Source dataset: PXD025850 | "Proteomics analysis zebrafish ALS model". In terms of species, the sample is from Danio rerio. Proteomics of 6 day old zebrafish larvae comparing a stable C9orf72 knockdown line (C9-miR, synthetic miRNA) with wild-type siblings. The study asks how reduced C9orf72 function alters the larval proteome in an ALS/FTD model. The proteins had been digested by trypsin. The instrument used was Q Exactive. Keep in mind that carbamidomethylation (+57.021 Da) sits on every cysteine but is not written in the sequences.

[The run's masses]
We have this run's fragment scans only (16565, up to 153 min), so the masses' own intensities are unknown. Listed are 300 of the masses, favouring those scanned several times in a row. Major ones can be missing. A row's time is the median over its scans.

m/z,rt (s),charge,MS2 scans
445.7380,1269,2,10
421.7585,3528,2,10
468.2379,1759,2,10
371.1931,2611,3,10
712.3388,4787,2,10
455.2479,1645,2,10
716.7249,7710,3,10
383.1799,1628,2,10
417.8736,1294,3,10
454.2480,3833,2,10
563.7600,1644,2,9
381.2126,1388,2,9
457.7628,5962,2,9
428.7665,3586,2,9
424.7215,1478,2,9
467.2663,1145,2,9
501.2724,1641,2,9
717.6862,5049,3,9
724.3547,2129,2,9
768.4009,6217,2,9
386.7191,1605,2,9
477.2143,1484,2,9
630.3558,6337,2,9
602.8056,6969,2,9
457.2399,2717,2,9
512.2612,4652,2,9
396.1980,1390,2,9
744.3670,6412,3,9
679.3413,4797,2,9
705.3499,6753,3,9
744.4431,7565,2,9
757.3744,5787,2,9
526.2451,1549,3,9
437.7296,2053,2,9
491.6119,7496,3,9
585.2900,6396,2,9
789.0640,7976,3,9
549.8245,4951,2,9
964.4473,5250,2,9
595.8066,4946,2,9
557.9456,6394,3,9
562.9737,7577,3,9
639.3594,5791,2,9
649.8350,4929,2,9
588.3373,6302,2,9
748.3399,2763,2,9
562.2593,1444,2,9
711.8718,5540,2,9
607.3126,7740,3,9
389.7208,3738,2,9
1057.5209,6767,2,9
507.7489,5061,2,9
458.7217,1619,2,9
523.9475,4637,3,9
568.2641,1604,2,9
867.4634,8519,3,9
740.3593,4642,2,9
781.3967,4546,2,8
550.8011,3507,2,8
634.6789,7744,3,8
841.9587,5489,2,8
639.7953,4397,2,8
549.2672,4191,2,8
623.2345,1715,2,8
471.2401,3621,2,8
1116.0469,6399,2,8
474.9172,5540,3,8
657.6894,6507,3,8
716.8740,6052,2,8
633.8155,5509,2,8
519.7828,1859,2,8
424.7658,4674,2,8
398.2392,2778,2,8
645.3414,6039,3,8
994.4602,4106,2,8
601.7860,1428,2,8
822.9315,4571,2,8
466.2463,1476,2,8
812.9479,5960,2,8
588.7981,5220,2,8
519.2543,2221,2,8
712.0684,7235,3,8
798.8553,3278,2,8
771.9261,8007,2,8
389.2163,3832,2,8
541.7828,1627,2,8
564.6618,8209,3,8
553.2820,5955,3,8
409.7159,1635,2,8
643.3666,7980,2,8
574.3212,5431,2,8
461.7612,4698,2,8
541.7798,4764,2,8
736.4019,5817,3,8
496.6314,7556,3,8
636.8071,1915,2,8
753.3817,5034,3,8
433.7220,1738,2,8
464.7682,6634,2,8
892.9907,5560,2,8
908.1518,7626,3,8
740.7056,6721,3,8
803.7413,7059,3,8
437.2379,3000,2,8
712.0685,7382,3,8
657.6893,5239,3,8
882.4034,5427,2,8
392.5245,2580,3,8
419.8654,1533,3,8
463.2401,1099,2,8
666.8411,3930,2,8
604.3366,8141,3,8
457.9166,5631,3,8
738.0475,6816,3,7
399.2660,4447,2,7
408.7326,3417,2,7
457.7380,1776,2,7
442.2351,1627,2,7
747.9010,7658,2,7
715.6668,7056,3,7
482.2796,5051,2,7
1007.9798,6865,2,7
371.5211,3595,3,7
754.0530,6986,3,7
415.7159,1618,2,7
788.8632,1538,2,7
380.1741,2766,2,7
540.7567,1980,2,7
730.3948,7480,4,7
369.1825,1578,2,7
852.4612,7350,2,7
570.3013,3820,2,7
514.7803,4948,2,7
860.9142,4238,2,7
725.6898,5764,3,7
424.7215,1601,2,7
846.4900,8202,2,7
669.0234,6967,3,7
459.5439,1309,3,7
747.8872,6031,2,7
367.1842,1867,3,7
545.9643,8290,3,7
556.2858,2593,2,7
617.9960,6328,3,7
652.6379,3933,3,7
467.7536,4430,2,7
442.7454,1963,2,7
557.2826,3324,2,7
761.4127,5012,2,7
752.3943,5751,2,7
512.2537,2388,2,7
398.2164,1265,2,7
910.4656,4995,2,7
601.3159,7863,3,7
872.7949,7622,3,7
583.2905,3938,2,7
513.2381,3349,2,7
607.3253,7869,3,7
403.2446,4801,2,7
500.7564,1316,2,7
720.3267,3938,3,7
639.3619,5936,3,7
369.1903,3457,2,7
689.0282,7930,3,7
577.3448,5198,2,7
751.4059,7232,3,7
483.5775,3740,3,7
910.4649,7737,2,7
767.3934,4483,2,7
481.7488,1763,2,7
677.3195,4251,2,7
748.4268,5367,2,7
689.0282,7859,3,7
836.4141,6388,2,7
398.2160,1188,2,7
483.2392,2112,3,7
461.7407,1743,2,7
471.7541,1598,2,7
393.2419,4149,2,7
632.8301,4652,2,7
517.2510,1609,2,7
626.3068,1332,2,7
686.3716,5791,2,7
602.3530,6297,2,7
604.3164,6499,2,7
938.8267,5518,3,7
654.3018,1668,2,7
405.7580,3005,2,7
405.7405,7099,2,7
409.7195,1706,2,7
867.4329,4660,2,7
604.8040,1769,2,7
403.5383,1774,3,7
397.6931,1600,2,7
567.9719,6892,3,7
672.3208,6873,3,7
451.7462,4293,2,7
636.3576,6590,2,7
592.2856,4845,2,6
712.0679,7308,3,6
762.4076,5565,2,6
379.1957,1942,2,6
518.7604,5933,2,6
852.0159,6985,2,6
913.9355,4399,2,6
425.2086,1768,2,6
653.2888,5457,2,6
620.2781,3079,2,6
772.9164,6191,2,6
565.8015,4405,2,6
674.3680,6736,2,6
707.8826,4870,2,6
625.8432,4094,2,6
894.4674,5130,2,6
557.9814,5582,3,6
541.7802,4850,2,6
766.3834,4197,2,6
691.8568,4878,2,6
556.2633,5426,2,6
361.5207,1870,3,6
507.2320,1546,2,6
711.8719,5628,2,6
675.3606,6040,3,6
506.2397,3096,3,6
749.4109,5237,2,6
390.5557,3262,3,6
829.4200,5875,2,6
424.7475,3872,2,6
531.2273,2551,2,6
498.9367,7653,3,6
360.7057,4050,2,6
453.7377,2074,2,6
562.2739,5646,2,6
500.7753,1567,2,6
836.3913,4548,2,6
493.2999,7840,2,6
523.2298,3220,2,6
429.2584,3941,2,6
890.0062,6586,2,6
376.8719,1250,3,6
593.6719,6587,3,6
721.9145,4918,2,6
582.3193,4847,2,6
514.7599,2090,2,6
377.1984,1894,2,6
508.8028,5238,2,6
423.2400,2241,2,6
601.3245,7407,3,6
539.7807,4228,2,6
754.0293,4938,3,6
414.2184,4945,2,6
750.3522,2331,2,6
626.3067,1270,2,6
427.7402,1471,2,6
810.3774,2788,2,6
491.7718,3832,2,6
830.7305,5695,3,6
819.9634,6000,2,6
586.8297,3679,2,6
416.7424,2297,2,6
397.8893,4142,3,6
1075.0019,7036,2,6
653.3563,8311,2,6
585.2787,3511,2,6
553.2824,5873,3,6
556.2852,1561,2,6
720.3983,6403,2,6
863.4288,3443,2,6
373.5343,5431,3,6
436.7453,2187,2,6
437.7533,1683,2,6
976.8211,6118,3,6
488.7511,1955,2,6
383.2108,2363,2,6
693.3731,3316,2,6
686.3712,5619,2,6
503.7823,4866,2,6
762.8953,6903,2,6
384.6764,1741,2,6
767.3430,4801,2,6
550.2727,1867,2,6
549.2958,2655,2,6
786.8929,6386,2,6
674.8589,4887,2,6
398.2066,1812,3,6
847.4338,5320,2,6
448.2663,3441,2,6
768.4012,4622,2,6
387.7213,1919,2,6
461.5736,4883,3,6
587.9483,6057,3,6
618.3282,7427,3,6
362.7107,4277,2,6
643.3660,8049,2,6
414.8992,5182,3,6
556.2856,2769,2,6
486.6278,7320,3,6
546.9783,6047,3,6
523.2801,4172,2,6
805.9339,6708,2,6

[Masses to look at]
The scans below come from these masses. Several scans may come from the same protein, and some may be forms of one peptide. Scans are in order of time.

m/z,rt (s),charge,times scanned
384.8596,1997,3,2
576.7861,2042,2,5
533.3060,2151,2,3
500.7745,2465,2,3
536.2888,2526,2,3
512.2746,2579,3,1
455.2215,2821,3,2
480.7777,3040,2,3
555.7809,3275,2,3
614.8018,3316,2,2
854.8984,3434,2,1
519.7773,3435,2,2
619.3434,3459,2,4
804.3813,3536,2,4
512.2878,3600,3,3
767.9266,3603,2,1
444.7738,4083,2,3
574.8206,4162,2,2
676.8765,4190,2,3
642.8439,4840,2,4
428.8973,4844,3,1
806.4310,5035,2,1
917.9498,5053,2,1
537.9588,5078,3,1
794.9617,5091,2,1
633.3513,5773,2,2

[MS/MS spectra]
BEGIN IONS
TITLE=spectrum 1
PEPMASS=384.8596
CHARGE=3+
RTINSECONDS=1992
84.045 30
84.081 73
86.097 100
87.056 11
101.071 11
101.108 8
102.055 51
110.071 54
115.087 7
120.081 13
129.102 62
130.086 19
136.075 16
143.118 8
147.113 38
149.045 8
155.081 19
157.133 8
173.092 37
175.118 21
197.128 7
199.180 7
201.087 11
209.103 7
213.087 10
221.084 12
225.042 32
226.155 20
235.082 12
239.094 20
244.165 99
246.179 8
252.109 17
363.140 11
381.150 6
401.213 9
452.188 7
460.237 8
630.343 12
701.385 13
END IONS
Putative peptide: AENHAGLSEPK (very strong)
Interpreted peaks: [(84.045, "imm(E-H2O)"), (84.081, "imm(K-NH3)"), (86.097, "imm(L/I)"), (87.056, "imm(N)"), (101.108, "imm(K)"), (102.055, "imm(E)"), (110.071, "imm(H)"), (129.102, "y1-H2O"), (130.086, "y1-NH3"), (147.113, "y1"), (173.092, "a2"), (201.087, "b2"), (209.103, "internal-HA"), (226.155, "y2-H2O"), (244.165, "y2"), (252.109, "internal-NH"), (363.140, "internal-ENH-H2O"), (381.150, "internal-ENH"), (452.188, "b4"), (460.237, "y4"), (630.343, "y6"), (701.385, "y7")]

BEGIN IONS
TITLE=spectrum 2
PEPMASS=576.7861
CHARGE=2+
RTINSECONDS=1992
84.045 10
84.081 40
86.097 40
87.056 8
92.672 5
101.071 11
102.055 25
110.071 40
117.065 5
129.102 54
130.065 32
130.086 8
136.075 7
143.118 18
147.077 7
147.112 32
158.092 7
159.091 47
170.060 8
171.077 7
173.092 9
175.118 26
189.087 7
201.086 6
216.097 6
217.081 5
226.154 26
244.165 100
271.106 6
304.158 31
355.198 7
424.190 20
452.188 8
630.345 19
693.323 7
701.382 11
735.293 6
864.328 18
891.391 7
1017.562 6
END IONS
The same neutral mass as scan 1, in a different charge state and at about the same time. Recurring here: that scan's b2, b4, y1, y2, y6 and y7.
Putative peptide: AENHAGLSEPK (very strong)
Interpreted peaks: [(84.045, "imm(E-H2O)"), (84.081, "imm(K-NH3)"), (86.097, "imm(L/I)"), (87.056, "imm(N)"), (102.055, "imm(E)"), (110.071, "imm(H)"), (129.102, "y1-H2O"), (130.086, "y1-NH3"), (147.112, "y1"), (173.092, "a2"), (201.086, "b2"), (226.154, "y2-H2O"), (244.165, "y2"), (355.198, "y3-H2O"), (424.190, "a4"), (452.188, "b4"), (630.345, "y6"), (693.323, "b7"), (701.382, "y7"), (891.391, "b9-H2O")]

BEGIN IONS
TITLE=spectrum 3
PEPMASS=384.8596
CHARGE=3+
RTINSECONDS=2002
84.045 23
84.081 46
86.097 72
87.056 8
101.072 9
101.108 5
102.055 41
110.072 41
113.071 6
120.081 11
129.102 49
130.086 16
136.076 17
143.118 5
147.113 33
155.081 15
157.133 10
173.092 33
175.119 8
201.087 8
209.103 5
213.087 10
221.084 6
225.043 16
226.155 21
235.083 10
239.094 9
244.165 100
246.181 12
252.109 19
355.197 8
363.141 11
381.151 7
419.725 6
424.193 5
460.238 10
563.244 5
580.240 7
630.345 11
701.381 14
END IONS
Same precursor as scan 1 and at about the same time. Recurring here: that scan's b2, y1, y2, y4, y6 and y7.
Putative peptide: AENHAGLSEPK (very strong)
Interpreted peaks: [(84.045, "imm(E-H2O)"), (84.081, "imm(K-NH3)"), (86.097, "imm(L/I)"), (87.056, "imm(N)"), (101.108, "imm(K)"), (102.055, "imm(E)"), (110.072, "imm(H)"), (129.102, "y1-H2O"), (130.086, "y1-NH3"), (147.113, "y1"), (173.092, "a2"), (201.087, "b2"), (209.103, "internal-HA"), (226.155, "y2-H2O"), (244.165, "y2"), (252.109, "internal-NH"), (355.197, "y3-H2O"), (363.141, "internal-ENH-H2O"), (381.151, "internal-ENH"), (419.725, "y8^2"), (460.238, "y4"), (630.345, "y6"), (701.381, "y7")]

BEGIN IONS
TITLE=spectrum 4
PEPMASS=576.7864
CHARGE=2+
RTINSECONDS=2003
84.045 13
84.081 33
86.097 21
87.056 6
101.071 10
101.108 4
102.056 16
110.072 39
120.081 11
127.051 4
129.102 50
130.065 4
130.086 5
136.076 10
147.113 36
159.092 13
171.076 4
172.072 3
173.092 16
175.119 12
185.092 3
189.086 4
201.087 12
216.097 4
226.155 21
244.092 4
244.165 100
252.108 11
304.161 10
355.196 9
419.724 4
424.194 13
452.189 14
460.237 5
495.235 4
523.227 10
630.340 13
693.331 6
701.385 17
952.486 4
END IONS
The same precursor as scan 2 and at about the same time. Shared peaks include scan 2's b2, b4, b7, y1, y2, y6 and y7.
Putative peptide: AENHAGLSEPK (very strong)
Interpreted peaks: [(84.045, "imm(E-H2O)"), (84.081, "imm(K-NH3)"), (86.097, "imm(L/I)"), (87.056, "imm(N)"), (101.108, "imm(K)"), (102.056, "imm(E)"), (110.072, "imm(H)"), (129.102, "y1-H2O"), (130.086, "y1-NH3"), (147.113, "y1"), (173.092, "a2"), (201.087, "b2"), (216.097, "internal-EN-CO"), (226.155, "y2-H2O"), (244.092, "internal-EN"), (244.165, "y2"), (252.108, "internal-NH"), (355.196, "y3-H2O"), (419.724, "y8^2"), (424.194, "a4"), (452.189, "b4"), (460.237, "y4"), (495.235, "a5"), (523.227, "b5"), (630.340, "y6"), (693.331, "b7"), (701.385, "y7"), (952.486, "y9")]

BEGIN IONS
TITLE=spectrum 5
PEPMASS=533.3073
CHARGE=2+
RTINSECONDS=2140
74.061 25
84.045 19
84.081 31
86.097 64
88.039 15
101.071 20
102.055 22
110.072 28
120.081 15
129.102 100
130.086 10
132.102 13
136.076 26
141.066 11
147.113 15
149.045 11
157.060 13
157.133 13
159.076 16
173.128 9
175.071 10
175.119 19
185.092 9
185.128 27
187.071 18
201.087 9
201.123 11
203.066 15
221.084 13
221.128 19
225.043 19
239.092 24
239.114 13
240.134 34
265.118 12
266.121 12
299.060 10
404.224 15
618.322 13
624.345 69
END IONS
Putative peptide: IAEKPSPPAR (strong)
Interpreted peaks: [(84.045, "imm(E-H2O)"), (84.081, "imm(K-NH3)"), (86.097, "imm(L/I)"), (102.055, "imm(E)"), (157.133, "a2"), (175.119, "y1"), (185.128, "b2"), (624.345, "y6")]

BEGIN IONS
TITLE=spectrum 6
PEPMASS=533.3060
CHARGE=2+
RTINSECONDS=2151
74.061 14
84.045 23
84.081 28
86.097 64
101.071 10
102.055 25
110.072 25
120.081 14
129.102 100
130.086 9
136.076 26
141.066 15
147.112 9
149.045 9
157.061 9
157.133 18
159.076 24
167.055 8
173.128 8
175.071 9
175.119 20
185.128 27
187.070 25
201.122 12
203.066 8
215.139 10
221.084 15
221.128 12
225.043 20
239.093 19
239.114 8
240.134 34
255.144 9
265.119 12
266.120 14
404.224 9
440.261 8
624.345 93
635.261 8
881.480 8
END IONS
Same precursor as scan 5 and at about the same time. Recurring here: that scan's b2, y1 and y6.
Putative peptide: IAEKPSPPAR (strong)
Interpreted peaks: [(84.045, "imm(E-H2O)"), (84.081, "imm(K-NH3)"), (86.097, "imm(L/I)"), (102.055, "imm(E)"), (157.133, "a2"), (175.119, "y1"), (185.128, "b2"), (255.144, "y5-H2O^2"), (440.261, "y4"), (624.345, "y6"), (881.480, "y8")]

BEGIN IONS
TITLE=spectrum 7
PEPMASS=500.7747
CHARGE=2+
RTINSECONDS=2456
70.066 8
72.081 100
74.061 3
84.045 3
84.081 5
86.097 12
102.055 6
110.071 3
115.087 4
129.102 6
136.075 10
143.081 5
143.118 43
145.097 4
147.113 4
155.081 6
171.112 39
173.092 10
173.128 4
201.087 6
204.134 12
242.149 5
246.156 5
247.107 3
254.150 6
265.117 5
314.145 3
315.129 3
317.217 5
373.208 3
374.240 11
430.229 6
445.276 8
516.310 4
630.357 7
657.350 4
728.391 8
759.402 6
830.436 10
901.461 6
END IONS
Putative peptide: VAAENAAGIGK (very strong)
Interpreted peaks: [(72.081, "imm(V)"), (84.045, "imm(E-H2O)"), (84.081, "imm(K-NH3)"), (86.097, "imm(L/I)"), (102.055, "imm(E)"), (115.087, "internal-AA-CO"), (129.102, "y1-H2O"), (143.081, "internal-AA"), (143.118, "a2"), (147.113, "y1"), (171.112, "b2"), (173.092, "internal-AE-CO"), (201.087, "internal-AE"), (204.134, "y2"), (242.149, "b3"), (314.145, "internal-NAAG"), (315.129, "internal-AEN"), (317.217, "y3"), (374.240, "y4"), (445.276, "y5"), (516.310, "y6"), (630.357, "y7"), (759.402, "y8"), (830.436, "y9")]

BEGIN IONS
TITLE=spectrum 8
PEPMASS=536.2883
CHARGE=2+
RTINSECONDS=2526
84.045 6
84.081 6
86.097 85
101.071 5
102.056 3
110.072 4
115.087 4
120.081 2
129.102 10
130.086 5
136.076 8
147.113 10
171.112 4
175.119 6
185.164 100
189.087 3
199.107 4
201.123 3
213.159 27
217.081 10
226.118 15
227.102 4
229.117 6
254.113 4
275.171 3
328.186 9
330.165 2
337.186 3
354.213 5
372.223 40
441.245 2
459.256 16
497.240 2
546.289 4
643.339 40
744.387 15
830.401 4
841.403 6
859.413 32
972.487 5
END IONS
Putative peptide: VLDTPSSPQK (very strong)
Interpreted peaks: [(84.045, "imm(Q-NH3)"), (84.081, "imm(K-NH3)"), (86.097, "imm(L/I)"), (101.071, "imm(Q)"), (129.102, "y1-H2O"), (130.086, "y1-NH3"), (147.113, "y1"), (171.112, "internal-TP-CO"), (185.164, "a2"), (189.087, "internal-DT-CO"), (199.107, "internal-TP"), (201.123, "internal-LD-CO"), (213.159, "b2"), (217.081, "internal-DT"), (226.118, "internal-PQ"), (229.117, "internal-LD"), (275.171, "y2"), (328.186, "b3"), (330.165, "internal-LDT"), (354.213, "y3-H2O"), (372.223, "y3"), (441.245, "y4-H2O"), (459.256, "y4"), (546.289, "y5"), (643.339, "y6"), (744.387, "y7"), (841.403, "y8-H2O"), (859.413, "y8")]

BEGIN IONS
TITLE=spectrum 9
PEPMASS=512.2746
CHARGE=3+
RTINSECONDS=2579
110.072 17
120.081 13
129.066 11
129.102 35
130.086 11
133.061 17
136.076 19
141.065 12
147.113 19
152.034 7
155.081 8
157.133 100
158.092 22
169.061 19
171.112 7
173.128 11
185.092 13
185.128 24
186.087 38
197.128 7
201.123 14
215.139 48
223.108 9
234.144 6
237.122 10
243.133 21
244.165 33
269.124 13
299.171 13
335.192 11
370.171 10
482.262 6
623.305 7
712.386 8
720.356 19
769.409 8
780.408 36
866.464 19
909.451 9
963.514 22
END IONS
Putative peptide: AINATTPPGPPHHPK (very strong)
Interpreted peaks: [(110.072, "imm(H)"), (129.102, "y1-H2O"), (130.086, "y1-NH3"), (147.113, "y1"), (157.133, "a2"), (185.128, "b2"), (244.165, "y2"), (299.171, "b3"), (482.262, "y9^2"), (623.305, "internal-PGPPHH"), (712.386, "y6"), (769.409, "y7"), (866.464, "y8"), (963.514, "y9")]

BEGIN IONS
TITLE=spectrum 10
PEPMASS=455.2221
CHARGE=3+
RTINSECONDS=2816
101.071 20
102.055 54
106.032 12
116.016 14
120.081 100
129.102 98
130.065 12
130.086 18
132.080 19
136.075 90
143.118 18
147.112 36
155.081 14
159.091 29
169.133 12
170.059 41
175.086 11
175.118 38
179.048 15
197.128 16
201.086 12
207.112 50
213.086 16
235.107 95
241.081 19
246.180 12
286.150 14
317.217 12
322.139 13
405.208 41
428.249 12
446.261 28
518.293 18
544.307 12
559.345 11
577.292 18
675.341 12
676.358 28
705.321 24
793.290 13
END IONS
Putative peptide: WEKEDGTLTER (strong)
Interpreted peaks: [(102.055, "imm(E)"), (159.091, "imm(W)"), (175.118, "y1"), (286.150, "y2-H2O"), (405.208, "y3"), (518.293, "y4"), (676.358, "y6")]

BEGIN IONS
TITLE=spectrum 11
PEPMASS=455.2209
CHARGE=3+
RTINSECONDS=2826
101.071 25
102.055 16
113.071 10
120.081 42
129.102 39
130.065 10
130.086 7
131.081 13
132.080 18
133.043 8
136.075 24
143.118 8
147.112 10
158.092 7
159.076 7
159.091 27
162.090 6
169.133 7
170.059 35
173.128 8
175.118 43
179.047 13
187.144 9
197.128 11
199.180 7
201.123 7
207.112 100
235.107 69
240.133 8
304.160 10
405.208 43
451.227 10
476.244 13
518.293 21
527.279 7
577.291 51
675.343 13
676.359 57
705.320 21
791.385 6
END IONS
Same precursor as scan 10 and at about the same time. Shared peaks include scan 10's y1, y3, y4 and y6.
Putative peptide: WEKEDGTLTER (very strong)
Interpreted peaks: [(102.055, "imm(E)"), (158.092, "y1-NH3"), (159.091, "imm(W)"), (175.118, "y1"), (304.160, "y2"), (405.208, "y3"), (518.293, "y4"), (676.359, "y6"), (791.385, "y7")]

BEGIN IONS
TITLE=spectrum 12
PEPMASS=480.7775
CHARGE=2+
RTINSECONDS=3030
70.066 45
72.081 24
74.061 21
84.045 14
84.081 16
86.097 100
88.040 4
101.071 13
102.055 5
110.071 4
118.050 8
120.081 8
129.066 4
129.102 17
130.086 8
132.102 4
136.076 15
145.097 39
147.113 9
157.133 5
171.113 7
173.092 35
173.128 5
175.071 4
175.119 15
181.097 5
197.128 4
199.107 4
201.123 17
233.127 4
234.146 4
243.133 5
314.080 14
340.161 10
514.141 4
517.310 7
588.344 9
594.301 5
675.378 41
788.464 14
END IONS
Putative peptide: TAISATQIR (very strong)
Interpreted peaks: [(74.061, "a1"), (84.045, "imm(Q-NH3)"), (86.097, "imm(L/I)"), (101.071, "imm(Q)"), (145.097, "a2"), (173.092, "b2"), (173.128, "internal-IS-CO"), (175.119, "y1"), (201.123, "internal-IS"), (517.310, "y4"), (588.344, "y5"), (675.378, "y6"), (788.464, "y7")]

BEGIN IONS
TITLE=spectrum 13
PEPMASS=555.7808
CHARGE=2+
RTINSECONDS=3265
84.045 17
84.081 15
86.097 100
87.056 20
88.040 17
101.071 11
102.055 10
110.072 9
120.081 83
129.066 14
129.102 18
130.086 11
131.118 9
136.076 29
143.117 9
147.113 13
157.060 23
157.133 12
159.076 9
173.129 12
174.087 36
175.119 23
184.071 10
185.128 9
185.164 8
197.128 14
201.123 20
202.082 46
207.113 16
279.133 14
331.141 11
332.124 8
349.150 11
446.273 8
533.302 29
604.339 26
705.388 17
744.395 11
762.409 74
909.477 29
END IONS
Putative peptide: NSFGTASASIR (very strong)
Interpreted peaks: [(86.097, "imm(L/I)"), (87.056, "a1"), (120.081, "imm(F)"), (159.076, "internal-GT"), (173.129, "internal-SI-CO"), (174.087, "a2"), (175.119, "y1"), (184.071, "b2-H2O"), (201.123, "internal-SI"), (202.082, "b2"), (331.141, "b3-H2O"), (332.124, "b3-NH3"), (349.150, "b3"), (446.273, "y4"), (533.302, "y5"), (604.339, "y6"), (705.388, "y7"), (744.395, "y8-H2O"), (762.409, "y8"), (909.477, "y9")]

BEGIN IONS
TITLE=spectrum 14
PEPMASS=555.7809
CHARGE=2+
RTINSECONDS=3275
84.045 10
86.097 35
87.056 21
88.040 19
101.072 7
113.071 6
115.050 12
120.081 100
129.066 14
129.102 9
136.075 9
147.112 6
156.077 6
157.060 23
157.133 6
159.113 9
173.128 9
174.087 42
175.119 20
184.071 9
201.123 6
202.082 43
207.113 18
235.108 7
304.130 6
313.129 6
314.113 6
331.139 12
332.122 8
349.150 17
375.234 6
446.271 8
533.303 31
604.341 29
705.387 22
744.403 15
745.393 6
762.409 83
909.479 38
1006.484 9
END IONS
Same precursor as scan 13 and at about the same time. The peaks in common include that scan's b3, y1, y4, y5, y6, y7, y8 and y9.
Putative peptide: NSFGTASASIR (very strong)
Interpreted peaks: [(86.097, "imm(L/I)"), (87.056, "a1"), (120.081, "imm(F)"), (173.128, "internal-SI-CO"), (174.087, "a2"), (175.119, "y1"), (184.071, "b2-H2O"), (201.123, "internal-SI"), (202.082, "b2"), (207.113, "internal-SF-CO"), (235.108, "internal-SF"), (331.139, "b3-H2O"), (332.122, "b3-NH3"), (349.150, "b3"), (375.234, "y3"), (446.271, "y4"), (533.303, "y5"), (604.341, "y6"), (705.387, "y7"), (744.403, "y8-H2O"), (762.409, "y8"), (909.479, "y9")]

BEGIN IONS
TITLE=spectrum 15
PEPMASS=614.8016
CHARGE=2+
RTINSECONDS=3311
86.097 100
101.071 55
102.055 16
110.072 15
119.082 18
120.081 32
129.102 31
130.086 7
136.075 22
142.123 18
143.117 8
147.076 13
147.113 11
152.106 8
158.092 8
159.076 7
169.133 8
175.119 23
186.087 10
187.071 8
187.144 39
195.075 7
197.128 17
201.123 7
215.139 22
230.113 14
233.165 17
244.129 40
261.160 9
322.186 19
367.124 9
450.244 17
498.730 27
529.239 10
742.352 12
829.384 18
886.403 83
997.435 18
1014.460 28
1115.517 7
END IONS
Putative peptide: LTQGSEYQFR (very strong)
Interpreted peaks: [(86.097, "imm(L/I)"), (101.071, "imm(Q)"), (102.055, "imm(E)"), (120.081, "imm(F)"), (136.075, "imm(Y)"), (158.092, "y1-NH3"), (175.119, "y1"), (186.087, "internal-QG"), (187.144, "a2"), (197.128, "b2-H2O"), (215.139, "b2"), (230.113, "internal-TQ"), (322.186, "y2"), (450.244, "y3"), (498.730, "y8-H2O^2"), (742.352, "y5"), (829.384, "y6"), (886.403, "y7"), (997.435, "y8-NH3"), (1014.460, "y8"), (1115.517, "y9")]

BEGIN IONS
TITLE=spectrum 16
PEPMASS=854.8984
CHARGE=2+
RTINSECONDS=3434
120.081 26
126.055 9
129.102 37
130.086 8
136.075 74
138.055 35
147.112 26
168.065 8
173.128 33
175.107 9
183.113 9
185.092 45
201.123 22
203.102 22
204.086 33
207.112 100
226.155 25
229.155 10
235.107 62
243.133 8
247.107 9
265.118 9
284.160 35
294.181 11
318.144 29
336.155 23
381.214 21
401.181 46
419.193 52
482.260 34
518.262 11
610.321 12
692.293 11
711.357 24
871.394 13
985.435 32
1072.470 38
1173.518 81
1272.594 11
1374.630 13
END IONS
Putative peptide: AYTTVTSNCTQTSFK (very strong)
Interpreted peaks: [(120.081, "imm(F)"), (129.102, "y1-H2O"), (130.086, "y1-NH3"), (136.075, "imm(Y)"), (147.112, "y1"), (173.128, "internal-TV-CO"), (175.107, "internal-TT-CO"), (183.113, "internal-TV-H2O"), (185.092, "internal-TT-H2O"), (201.123, "internal-TV"), (203.102, "internal-TT"), (207.112, "a2"), (235.107, "b2"), (247.107, "internal-YT-H2O"), (265.118, "internal-YT"), (294.181, "y2"), (318.144, "b3-H2O"), (336.155, "b3"), (381.214, "y3"), (419.193, "b4-H2O"), (482.260, "y4"), (518.262, "b5-H2O"), (610.321, "y5"), (711.357, "y6"), (871.394, "y7"), (985.435, "y8"), (1072.470, "y9"), (1173.518, "y10"), (1272.594, "y11")]

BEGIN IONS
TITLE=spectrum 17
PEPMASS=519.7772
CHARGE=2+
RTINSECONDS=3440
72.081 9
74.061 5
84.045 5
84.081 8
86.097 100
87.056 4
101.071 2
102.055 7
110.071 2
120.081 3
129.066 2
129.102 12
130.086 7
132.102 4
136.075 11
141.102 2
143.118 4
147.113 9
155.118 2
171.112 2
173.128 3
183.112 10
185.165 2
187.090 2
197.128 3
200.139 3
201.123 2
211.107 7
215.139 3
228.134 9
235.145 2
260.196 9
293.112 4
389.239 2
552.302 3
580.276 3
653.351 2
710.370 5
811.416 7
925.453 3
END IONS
Putative peptide: LNTGTYELK (very strong)
Interpreted peaks: [(74.061, "imm(T)"), (84.045, "imm(E-H2O)"), (84.081, "imm(K-NH3)"), (86.097, "imm(L/I)"), (87.056, "imm(N)"), (102.055, "imm(E)"), (129.102, "y1-H2O"), (130.086, "y1-NH3"), (136.075, "imm(Y)"), (147.113, "y1"), (200.139, "a2"), (211.107, "b2-NH3"), (228.134, "b2"), (260.196, "y2"), (293.112, "internal-YE"), (389.239, "y3"), (552.302, "y4"), (653.351, "y5"), (710.370, "y6"), (811.416, "y7"), (925.453, "y8")]

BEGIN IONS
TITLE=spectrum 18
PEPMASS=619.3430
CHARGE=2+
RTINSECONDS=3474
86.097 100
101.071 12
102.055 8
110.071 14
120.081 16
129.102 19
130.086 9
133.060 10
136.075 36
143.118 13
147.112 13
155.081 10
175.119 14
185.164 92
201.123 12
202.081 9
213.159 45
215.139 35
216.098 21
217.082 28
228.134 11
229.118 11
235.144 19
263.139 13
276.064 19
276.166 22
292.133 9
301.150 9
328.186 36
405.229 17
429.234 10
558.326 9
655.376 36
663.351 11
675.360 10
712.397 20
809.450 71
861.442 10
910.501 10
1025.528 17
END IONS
Putative peptide: VLDTPGPPTNVK (very strong)
Interpreted peaks: [(86.097, "imm(L/I)"), (129.102, "y1-H2O"), (130.086, "y1-NH3"), (147.112, "y1"), (155.081, "internal-PG"), (185.164, "a2"), (201.123, "internal-LD-CO"), (213.159, "b2"), (216.098, "internal-TN"), (217.082, "internal-DT"), (229.118, "internal-LD"), (328.186, "b3"), (405.229, "y8^2"), (429.234, "b4"), (558.326, "y5"), (655.376, "y6"), (712.397, "y7"), (809.450, "y8"), (910.501, "y9"), (1025.528, "y10")]

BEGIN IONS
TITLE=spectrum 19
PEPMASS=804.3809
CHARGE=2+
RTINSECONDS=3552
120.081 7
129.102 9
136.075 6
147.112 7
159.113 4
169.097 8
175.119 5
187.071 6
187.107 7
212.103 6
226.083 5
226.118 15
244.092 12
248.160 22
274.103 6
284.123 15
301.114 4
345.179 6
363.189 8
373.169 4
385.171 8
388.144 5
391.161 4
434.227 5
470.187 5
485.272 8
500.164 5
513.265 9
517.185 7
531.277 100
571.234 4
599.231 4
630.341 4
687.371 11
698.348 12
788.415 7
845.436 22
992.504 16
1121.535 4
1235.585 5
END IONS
Putative peptide: VSGENEFGTGVPADTK (very strong)
Interpreted peaks: [(120.081, "imm(F)"), (129.102, "y1-H2O"), (147.112, "y1"), (159.113, "a2"), (169.097, "b2-H2O"), (187.071, "internal-GE"), (187.107, "b2"), (226.083, "internal-EN-H2O"), (226.118, "b3-H2O"), (244.092, "internal-EN"), (248.160, "y2"), (274.103, "internal-SGE"), (284.123, "internal-PAD"), (301.114, "internal-GEN"), (345.179, "y3-H2O"), (363.189, "y3"), (373.169, "b4"), (385.171, "internal-PADT"), (388.144, "internal-SGEN"), (391.161, "internal-NEF"), (434.227, "y4"), (470.187, "b5-NH3"), (513.265, "y5-H2O"), (531.277, "y5"), (599.231, "b6-NH3"), (630.341, "y6"), (687.371, "y7"), (788.415, "y8"), (845.436, "y9"), (992.504, "y10"), (1121.535, "y11"), (1235.585, "y12")]

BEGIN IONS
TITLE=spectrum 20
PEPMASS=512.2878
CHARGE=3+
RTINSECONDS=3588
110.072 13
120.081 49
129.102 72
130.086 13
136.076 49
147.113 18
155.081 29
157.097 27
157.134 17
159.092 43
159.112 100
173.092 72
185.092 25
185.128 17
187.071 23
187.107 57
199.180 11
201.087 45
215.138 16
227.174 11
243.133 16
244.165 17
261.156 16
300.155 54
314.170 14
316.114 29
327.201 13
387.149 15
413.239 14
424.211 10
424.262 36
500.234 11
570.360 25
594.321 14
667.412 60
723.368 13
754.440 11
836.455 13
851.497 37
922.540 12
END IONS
Putative peptide: AEDALLAPSPPTKPK (very strong)
Interpreted peaks: [(129.102, "y1-H2O"), (130.086, "y1-NH3"), (147.113, "y1"), (173.092, "a2"), (201.087, "b2"), (244.165, "y2"), (300.155, "internal-DAL"), (316.114, "b3"), (327.201, "internal-PTK"), (387.149, "b4"), (413.239, "internal-DALL"), (500.234, "b5"), (570.360, "y5"), (667.412, "y6"), (754.440, "y7"), (851.497, "y8"), (922.540, "y9")]

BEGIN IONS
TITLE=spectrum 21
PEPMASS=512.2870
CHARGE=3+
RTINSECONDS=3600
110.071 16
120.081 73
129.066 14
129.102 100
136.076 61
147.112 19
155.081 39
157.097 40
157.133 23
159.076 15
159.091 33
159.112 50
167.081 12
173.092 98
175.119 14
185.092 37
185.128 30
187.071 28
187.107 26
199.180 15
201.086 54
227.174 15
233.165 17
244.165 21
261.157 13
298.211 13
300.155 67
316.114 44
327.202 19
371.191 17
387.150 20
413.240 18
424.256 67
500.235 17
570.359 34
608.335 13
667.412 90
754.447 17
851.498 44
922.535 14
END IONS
The same precursor as scan 20 and at about the same time. The peaks in common include that scan's b5, y1, y2, y5, y6, y7, y8 and y9.
Putative peptide: AEDALLAPSPPTKPK (very strong)
Interpreted peaks: [(129.102, "y1-H2O"), (147.112, "y1"), (173.092, "a2"), (201.086, "b2"), (244.165, "y2"), (298.211, "internal-ALL"), (300.155, "internal-DAL"), (316.114, "b3"), (327.202, "internal-PTK"), (387.150, "b4"), (413.240, "internal-DALL"), (424.256, "internal-PPTK"), (500.235, "b5"), (570.359, "y5"), (608.335, "internal-PSPPTK"), (667.412, "y6"), (754.447, "y7"), (851.498, "y8"), (922.535, "y9")]

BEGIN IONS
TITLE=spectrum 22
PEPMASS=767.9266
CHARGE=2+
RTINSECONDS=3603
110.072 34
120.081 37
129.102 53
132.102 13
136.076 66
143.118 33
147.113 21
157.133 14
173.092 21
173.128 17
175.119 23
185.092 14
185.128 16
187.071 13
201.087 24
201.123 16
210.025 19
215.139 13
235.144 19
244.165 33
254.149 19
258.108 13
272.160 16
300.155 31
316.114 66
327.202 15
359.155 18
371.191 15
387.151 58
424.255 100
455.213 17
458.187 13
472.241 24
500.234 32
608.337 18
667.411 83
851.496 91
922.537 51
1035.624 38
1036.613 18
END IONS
The same neutral mass as scan 21, in a different charge state and at about the same time. The peaks in common include scan 21's b3, b4, b5, y1, y2, y6, y8 and y9.
Putative peptide: AEDALLAPSPPTKPK (very strong)
Interpreted peaks: [(129.102, "y1-H2O"), (147.113, "y1"), (157.133, "internal-AL-CO"), (173.092, "a2"), (185.092, "internal-PS"), (185.128, "internal-AL"), (187.071, "internal-DA"), (201.087, "b2"), (244.165, "y2"), (300.155, "internal-DAL"), (316.114, "b3"), (327.202, "internal-PTK"), (359.155, "a4"), (387.151, "b4"), (424.255, "internal-PPTK"), (472.241, "a5"), (500.234, "b5"), (608.337, "internal-PSPPTK"), (667.411, "y6"), (851.496, "y8"), (922.537, "y9"), (1035.624, "y10")]

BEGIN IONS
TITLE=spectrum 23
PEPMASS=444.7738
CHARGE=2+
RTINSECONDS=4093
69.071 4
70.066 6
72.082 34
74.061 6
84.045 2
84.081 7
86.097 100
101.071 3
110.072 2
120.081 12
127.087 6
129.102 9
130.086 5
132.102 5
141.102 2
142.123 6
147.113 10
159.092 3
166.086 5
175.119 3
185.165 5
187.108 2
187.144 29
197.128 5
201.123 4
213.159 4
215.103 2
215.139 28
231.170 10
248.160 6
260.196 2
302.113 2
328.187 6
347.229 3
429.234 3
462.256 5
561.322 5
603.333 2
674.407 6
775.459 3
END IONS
Putative peptide: ITLVDVTK (very strong)
Interpreted peaks: [(72.082, "imm(V)"), (74.061, "imm(T)"), (84.081, "imm(K-NH3)"), (86.097, "imm(L/I)"), (129.102, "y1-H2O"), (130.086, "y1-NH3"), (147.113, "y1"), (185.165, "internal-LV-CO"), (187.108, "internal-VD-CO"), (187.144, "a2"), (197.128, "b2-H2O"), (201.123, "internal-VT"), (213.159, "internal-LV"), (215.103, "internal-VD"), (215.139, "b2"), (248.160, "y2"), (328.187, "internal-LVD"), (347.229, "y3"), (429.234, "internal-TLVD"), (462.256, "y4"), (561.322, "y5"), (674.407, "y6"), (775.459, "y7")]

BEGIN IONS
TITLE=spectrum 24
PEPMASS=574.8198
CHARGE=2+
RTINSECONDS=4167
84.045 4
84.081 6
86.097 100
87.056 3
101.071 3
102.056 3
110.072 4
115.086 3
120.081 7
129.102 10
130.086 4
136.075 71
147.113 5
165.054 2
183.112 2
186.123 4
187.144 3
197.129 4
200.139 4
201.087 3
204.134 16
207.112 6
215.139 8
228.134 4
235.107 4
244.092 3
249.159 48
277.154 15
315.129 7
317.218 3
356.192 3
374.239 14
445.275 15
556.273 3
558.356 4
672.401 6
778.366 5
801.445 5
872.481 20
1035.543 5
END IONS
Putative peptide: IYAENIAGIGK (very strong)
Interpreted peaks: [(84.045, "imm(E-H2O)"), (84.081, "imm(K-NH3)"), (86.097, "imm(L/I)"), (87.056, "imm(N)"), (102.056, "imm(E)"), (129.102, "y1-H2O"), (130.086, "y1-NH3"), (136.075, "imm(Y)"), (147.113, "y1"), (186.123, "y2-H2O"), (200.139, "internal-NI-CO"), (201.087, "internal-AE"), (204.134, "y2"), (207.112, "internal-YA-CO"), (228.134, "internal-NI"), (235.107, "internal-YA"), (244.092, "internal-EN"), (249.159, "a2"), (277.154, "b2"), (315.129, "internal-AEN"), (317.218, "y3"), (356.192, "internal-NIAG"), (374.239, "y4"), (445.275, "y5"), (558.356, "y6"), (672.401, "y7"), (801.445, "y8"), (872.481, "y9"), (1035.543, "y10")]

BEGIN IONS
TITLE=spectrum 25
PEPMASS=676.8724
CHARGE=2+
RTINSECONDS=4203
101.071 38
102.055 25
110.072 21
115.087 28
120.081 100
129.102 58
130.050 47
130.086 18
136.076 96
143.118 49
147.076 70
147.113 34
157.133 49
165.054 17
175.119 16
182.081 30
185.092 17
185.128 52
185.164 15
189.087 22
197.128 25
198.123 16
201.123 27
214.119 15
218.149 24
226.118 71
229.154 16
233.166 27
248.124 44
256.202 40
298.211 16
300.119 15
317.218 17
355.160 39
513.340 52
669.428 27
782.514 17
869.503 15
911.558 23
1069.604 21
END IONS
Putative peptide: SEPQELGVPVVAK (very strong)
Interpreted peaks: [(101.071, "imm(Q)"), (102.055, "imm(E)"), (129.102, "y1-H2O"), (130.086, "y1-NH3"), (147.113, "y1"), (189.087, "a2"), (201.123, "y2-NH3"), (218.149, "y2"), (317.218, "y3"), (513.340, "y5"), (669.428, "y7"), (782.514, "y8"), (911.558, "y9")]

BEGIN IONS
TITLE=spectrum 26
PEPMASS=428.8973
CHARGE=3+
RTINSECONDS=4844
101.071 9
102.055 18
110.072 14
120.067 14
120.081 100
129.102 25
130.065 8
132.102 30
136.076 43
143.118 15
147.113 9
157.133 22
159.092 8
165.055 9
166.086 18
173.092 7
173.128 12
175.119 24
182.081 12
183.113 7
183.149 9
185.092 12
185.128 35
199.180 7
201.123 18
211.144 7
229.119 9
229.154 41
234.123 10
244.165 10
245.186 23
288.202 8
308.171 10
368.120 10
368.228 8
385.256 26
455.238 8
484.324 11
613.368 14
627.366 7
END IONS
Putative peptide: AGDDLTVEVPLR (strong)
Interpreted peaks: [(101.071, "a2"), (102.055, "imm(E)"), (175.119, "y1"), (288.202, "y2"), (368.228, "y3-NH3"), (385.256, "y3"), (484.324, "y4"), (613.368, "y5")]

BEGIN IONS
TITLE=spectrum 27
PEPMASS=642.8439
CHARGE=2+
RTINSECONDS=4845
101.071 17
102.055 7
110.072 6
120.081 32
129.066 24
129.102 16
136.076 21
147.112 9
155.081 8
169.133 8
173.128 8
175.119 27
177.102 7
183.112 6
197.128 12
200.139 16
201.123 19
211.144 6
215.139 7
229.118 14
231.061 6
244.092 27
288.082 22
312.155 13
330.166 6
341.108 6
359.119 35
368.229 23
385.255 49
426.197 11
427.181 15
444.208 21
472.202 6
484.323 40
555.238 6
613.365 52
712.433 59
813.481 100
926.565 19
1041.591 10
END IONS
Same neutral mass as scan 26, in a different charge state and at about the same time. The peaks in common include that scan's y1, y3, y4 and y5.
Putative peptide: AGDDLTVEVPLR (very strong)
Interpreted peaks: [(101.071, "a2"), (102.055, "imm(E)"), (129.066, "b2"), (169.133, "internal-VP-CO"), (173.128, "internal-TV-CO"), (175.119, "y1"), (183.112, "internal-TV-H2O"), (197.128, "internal-VP"), (201.123, "internal-TV"), (211.144, "internal-PL"), (215.139, "internal-LT"), (229.118, "internal-DL"), (231.061, "internal-DD"), (244.092, "b3"), (288.082, "internal-GDD"), (312.155, "internal-DLT-H2O"), (330.166, "internal-DLT"), (341.108, "b4-H2O"), (359.119, "b4"), (368.229, "y3-NH3"), (385.255, "y3"), (444.208, "a5"), (472.202, "b5"), (484.323, "y4"), (555.238, "b6-H2O"), (613.365, "y5"), (712.433, "y6"), (813.481, "y7"), (926.565, "y8"), (1041.591, "y9")]

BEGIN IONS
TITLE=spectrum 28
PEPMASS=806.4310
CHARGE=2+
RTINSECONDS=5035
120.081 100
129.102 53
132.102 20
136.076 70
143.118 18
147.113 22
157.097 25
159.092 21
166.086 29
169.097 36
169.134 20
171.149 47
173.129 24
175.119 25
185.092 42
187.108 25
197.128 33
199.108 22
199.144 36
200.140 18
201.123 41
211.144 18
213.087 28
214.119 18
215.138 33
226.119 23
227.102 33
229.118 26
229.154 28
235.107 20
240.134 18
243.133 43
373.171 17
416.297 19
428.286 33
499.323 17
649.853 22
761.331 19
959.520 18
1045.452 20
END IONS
Putative peptide: LEAPEIELDADLRK (weak); or IEAPEIELDADLRK (weak)
Interpreted peaks (first sequence): [(129.102, "y1-H2O"), (147.113, "y1"), (215.138, "a2"), (243.133, "b2"), (416.297, "y3"), (649.853, "y11^2"), (959.520, "y8")]

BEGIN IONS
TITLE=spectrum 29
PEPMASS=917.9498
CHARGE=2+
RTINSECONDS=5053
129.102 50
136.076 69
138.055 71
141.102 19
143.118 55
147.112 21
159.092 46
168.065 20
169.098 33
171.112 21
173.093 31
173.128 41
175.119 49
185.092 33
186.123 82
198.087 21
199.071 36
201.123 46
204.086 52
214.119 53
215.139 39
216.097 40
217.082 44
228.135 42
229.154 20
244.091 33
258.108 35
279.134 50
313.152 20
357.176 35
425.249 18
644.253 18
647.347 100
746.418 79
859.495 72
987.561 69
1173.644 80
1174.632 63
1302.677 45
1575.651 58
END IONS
Putative peptide: DTNTTEWQIVSTNVAR (very strong)
Interpreted peaks: [(159.092, "imm(W)"), (175.119, "y1"), (199.071, "b2-H2O"), (217.082, "b2"), (644.253, "b6-H2O"), (647.347, "y6"), (746.418, "y7"), (859.495, "y8"), (987.561, "y9"), (1173.644, "y10"), (1302.677, "y11")]

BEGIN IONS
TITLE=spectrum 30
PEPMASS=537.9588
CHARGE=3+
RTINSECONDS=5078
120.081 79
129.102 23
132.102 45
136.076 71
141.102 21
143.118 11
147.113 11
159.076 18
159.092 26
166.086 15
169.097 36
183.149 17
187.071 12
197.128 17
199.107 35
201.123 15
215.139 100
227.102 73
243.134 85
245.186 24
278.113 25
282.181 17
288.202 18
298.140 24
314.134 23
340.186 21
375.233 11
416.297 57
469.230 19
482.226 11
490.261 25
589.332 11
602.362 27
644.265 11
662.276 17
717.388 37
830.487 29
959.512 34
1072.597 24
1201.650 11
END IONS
Putative peptide: LEAPEIELDADLRK (weak); or IEAPEIELDADLRK (weak)
Interpreted peaks (first sequence): [(129.102, "y1-H2O"), (147.113, "y1"), (215.139, "a2"), (243.134, "b2"), (298.140, "internal-EAP"), (340.186, "internal-PEI"), (416.297, "y3"), (469.230, "internal-PEIE"), (602.362, "y5"), (717.388, "y6"), (959.512, "y8"), (1072.597, "y9"), (1201.650, "y10")]

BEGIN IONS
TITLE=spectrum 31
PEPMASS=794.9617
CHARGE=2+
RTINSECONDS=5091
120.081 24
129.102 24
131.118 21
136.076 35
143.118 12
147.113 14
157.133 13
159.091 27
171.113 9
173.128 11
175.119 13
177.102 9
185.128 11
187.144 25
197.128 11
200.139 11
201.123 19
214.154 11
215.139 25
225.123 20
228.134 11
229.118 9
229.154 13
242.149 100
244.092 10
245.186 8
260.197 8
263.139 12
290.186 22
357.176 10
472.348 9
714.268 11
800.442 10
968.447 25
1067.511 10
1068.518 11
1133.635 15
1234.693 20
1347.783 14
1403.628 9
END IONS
Putative peptide: IQITGTDTSTVIVIK (strong)
Interpreted peaks: [(129.102, "y1-H2O"), (147.113, "y1"), (214.154, "a2"), (225.123, "b2-NH3"), (242.149, "b2"), (260.197, "y2"), (472.348, "y4"), (1133.635, "y11"), (1234.693, "y12")]

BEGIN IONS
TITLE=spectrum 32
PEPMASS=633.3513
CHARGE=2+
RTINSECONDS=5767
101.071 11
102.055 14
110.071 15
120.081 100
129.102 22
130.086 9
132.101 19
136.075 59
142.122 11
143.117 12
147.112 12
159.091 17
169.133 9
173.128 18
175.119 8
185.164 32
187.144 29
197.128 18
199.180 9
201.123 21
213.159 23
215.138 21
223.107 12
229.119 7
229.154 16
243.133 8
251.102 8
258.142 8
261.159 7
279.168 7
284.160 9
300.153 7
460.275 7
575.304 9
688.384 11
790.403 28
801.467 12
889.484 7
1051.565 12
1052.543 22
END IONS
Putative peptide: ITSYLIDALEK (very strong)
Interpreted peaks: [(102.055, "imm(E)"), (129.102, "y1-H2O"), (130.086, "y1-NH3"), (136.075, "imm(Y)"), (147.112, "y1"), (187.144, "a2"), (197.128, "b2-H2O"), (215.138, "b2"), (258.142, "y2-H2O"), (284.160, "b3-H2O"), (300.153, "internal-IDA"), (460.275, "y4"), (575.304, "y5"), (688.384, "y6"), (801.467, "y7"), (1051.565, "y9")]

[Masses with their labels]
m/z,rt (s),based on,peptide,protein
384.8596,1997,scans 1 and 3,AENHAGLSEPK,ttn.1
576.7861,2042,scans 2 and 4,AENHAGLSEPK,ttn.1
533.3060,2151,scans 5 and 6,IAEKPSPPAR,ttn.1
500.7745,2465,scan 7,VAAENAAGIGK,ttn.1
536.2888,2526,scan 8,VLDTPSSPQK,ttn.1
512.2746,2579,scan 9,AINATTPPGPPHHPK,ttn.1
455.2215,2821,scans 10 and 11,WEKEDGTLTER,ttn.1
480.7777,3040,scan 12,TAISATQIR,ttn.1
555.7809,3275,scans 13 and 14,NSFGTASASIR,ttn.1
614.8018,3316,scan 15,LTQGSEYQFR,ttn.1
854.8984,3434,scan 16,AYTTVTSNCTQTSFK,ttn.1
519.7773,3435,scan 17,LNTGTYELK,ttn.1
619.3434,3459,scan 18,VLDTPGPPTNVK,ttn.1
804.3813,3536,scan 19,VSGENEFGTGVPADTK,ttn.1
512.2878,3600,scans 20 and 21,AEDALLAPSPPTKPK,ttn.1
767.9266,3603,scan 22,AEDALLAPSPPTKPK,ttn.1
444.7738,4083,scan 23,ITLVDVTK,ttn.1
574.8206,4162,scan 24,IYAENIAGIGK,ttn.1
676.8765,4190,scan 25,SEPQELGVPVVAK,ttn.1
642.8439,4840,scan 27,AGDDLTVEVPLR,ttn.1
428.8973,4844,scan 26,AGDDLTVEVPLR,ttn.1
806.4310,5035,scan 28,LEAPEIELDADLRK (I or L uncertain),ttn.1
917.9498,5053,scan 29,DTNTTEWQIVSTNVAR,ttn.1
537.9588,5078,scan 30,LEAPEIELDADLRK (I or L uncertain),ttn.1
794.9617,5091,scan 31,IQITGTDTSTVIVIK,ttn.1
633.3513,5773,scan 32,ITSYLIDALEK,ttn.1

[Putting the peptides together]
- Scans 1, 2, 3, 4, 5, 6, 7, 8, 9, 10, 11, 12, 13, 14, 15, 16, 17, 18, 19, 20, 21, 22, 23, 24, 25, 26, 27, 28, 29, 30, 31 and 32: 22 peptides of Titin isoform X4 (ttn.1, A0AC58GHI6). These scans cover residues 19305-19319, 19411-19424, 19450-19460, 19504-19513, 19553-19567, 19611-19618, 19686-19698, 19717-19728, 19837-19852, 19860-19869, 19970-19980, 20145-20159, 20386-20400, 20583-20594, 20660-20675, 20680-20689, 20715-20725, 20758-20768, 21031-21039, 21053-21063, 21247-21255 and 21258-21268 of its 27519 residues.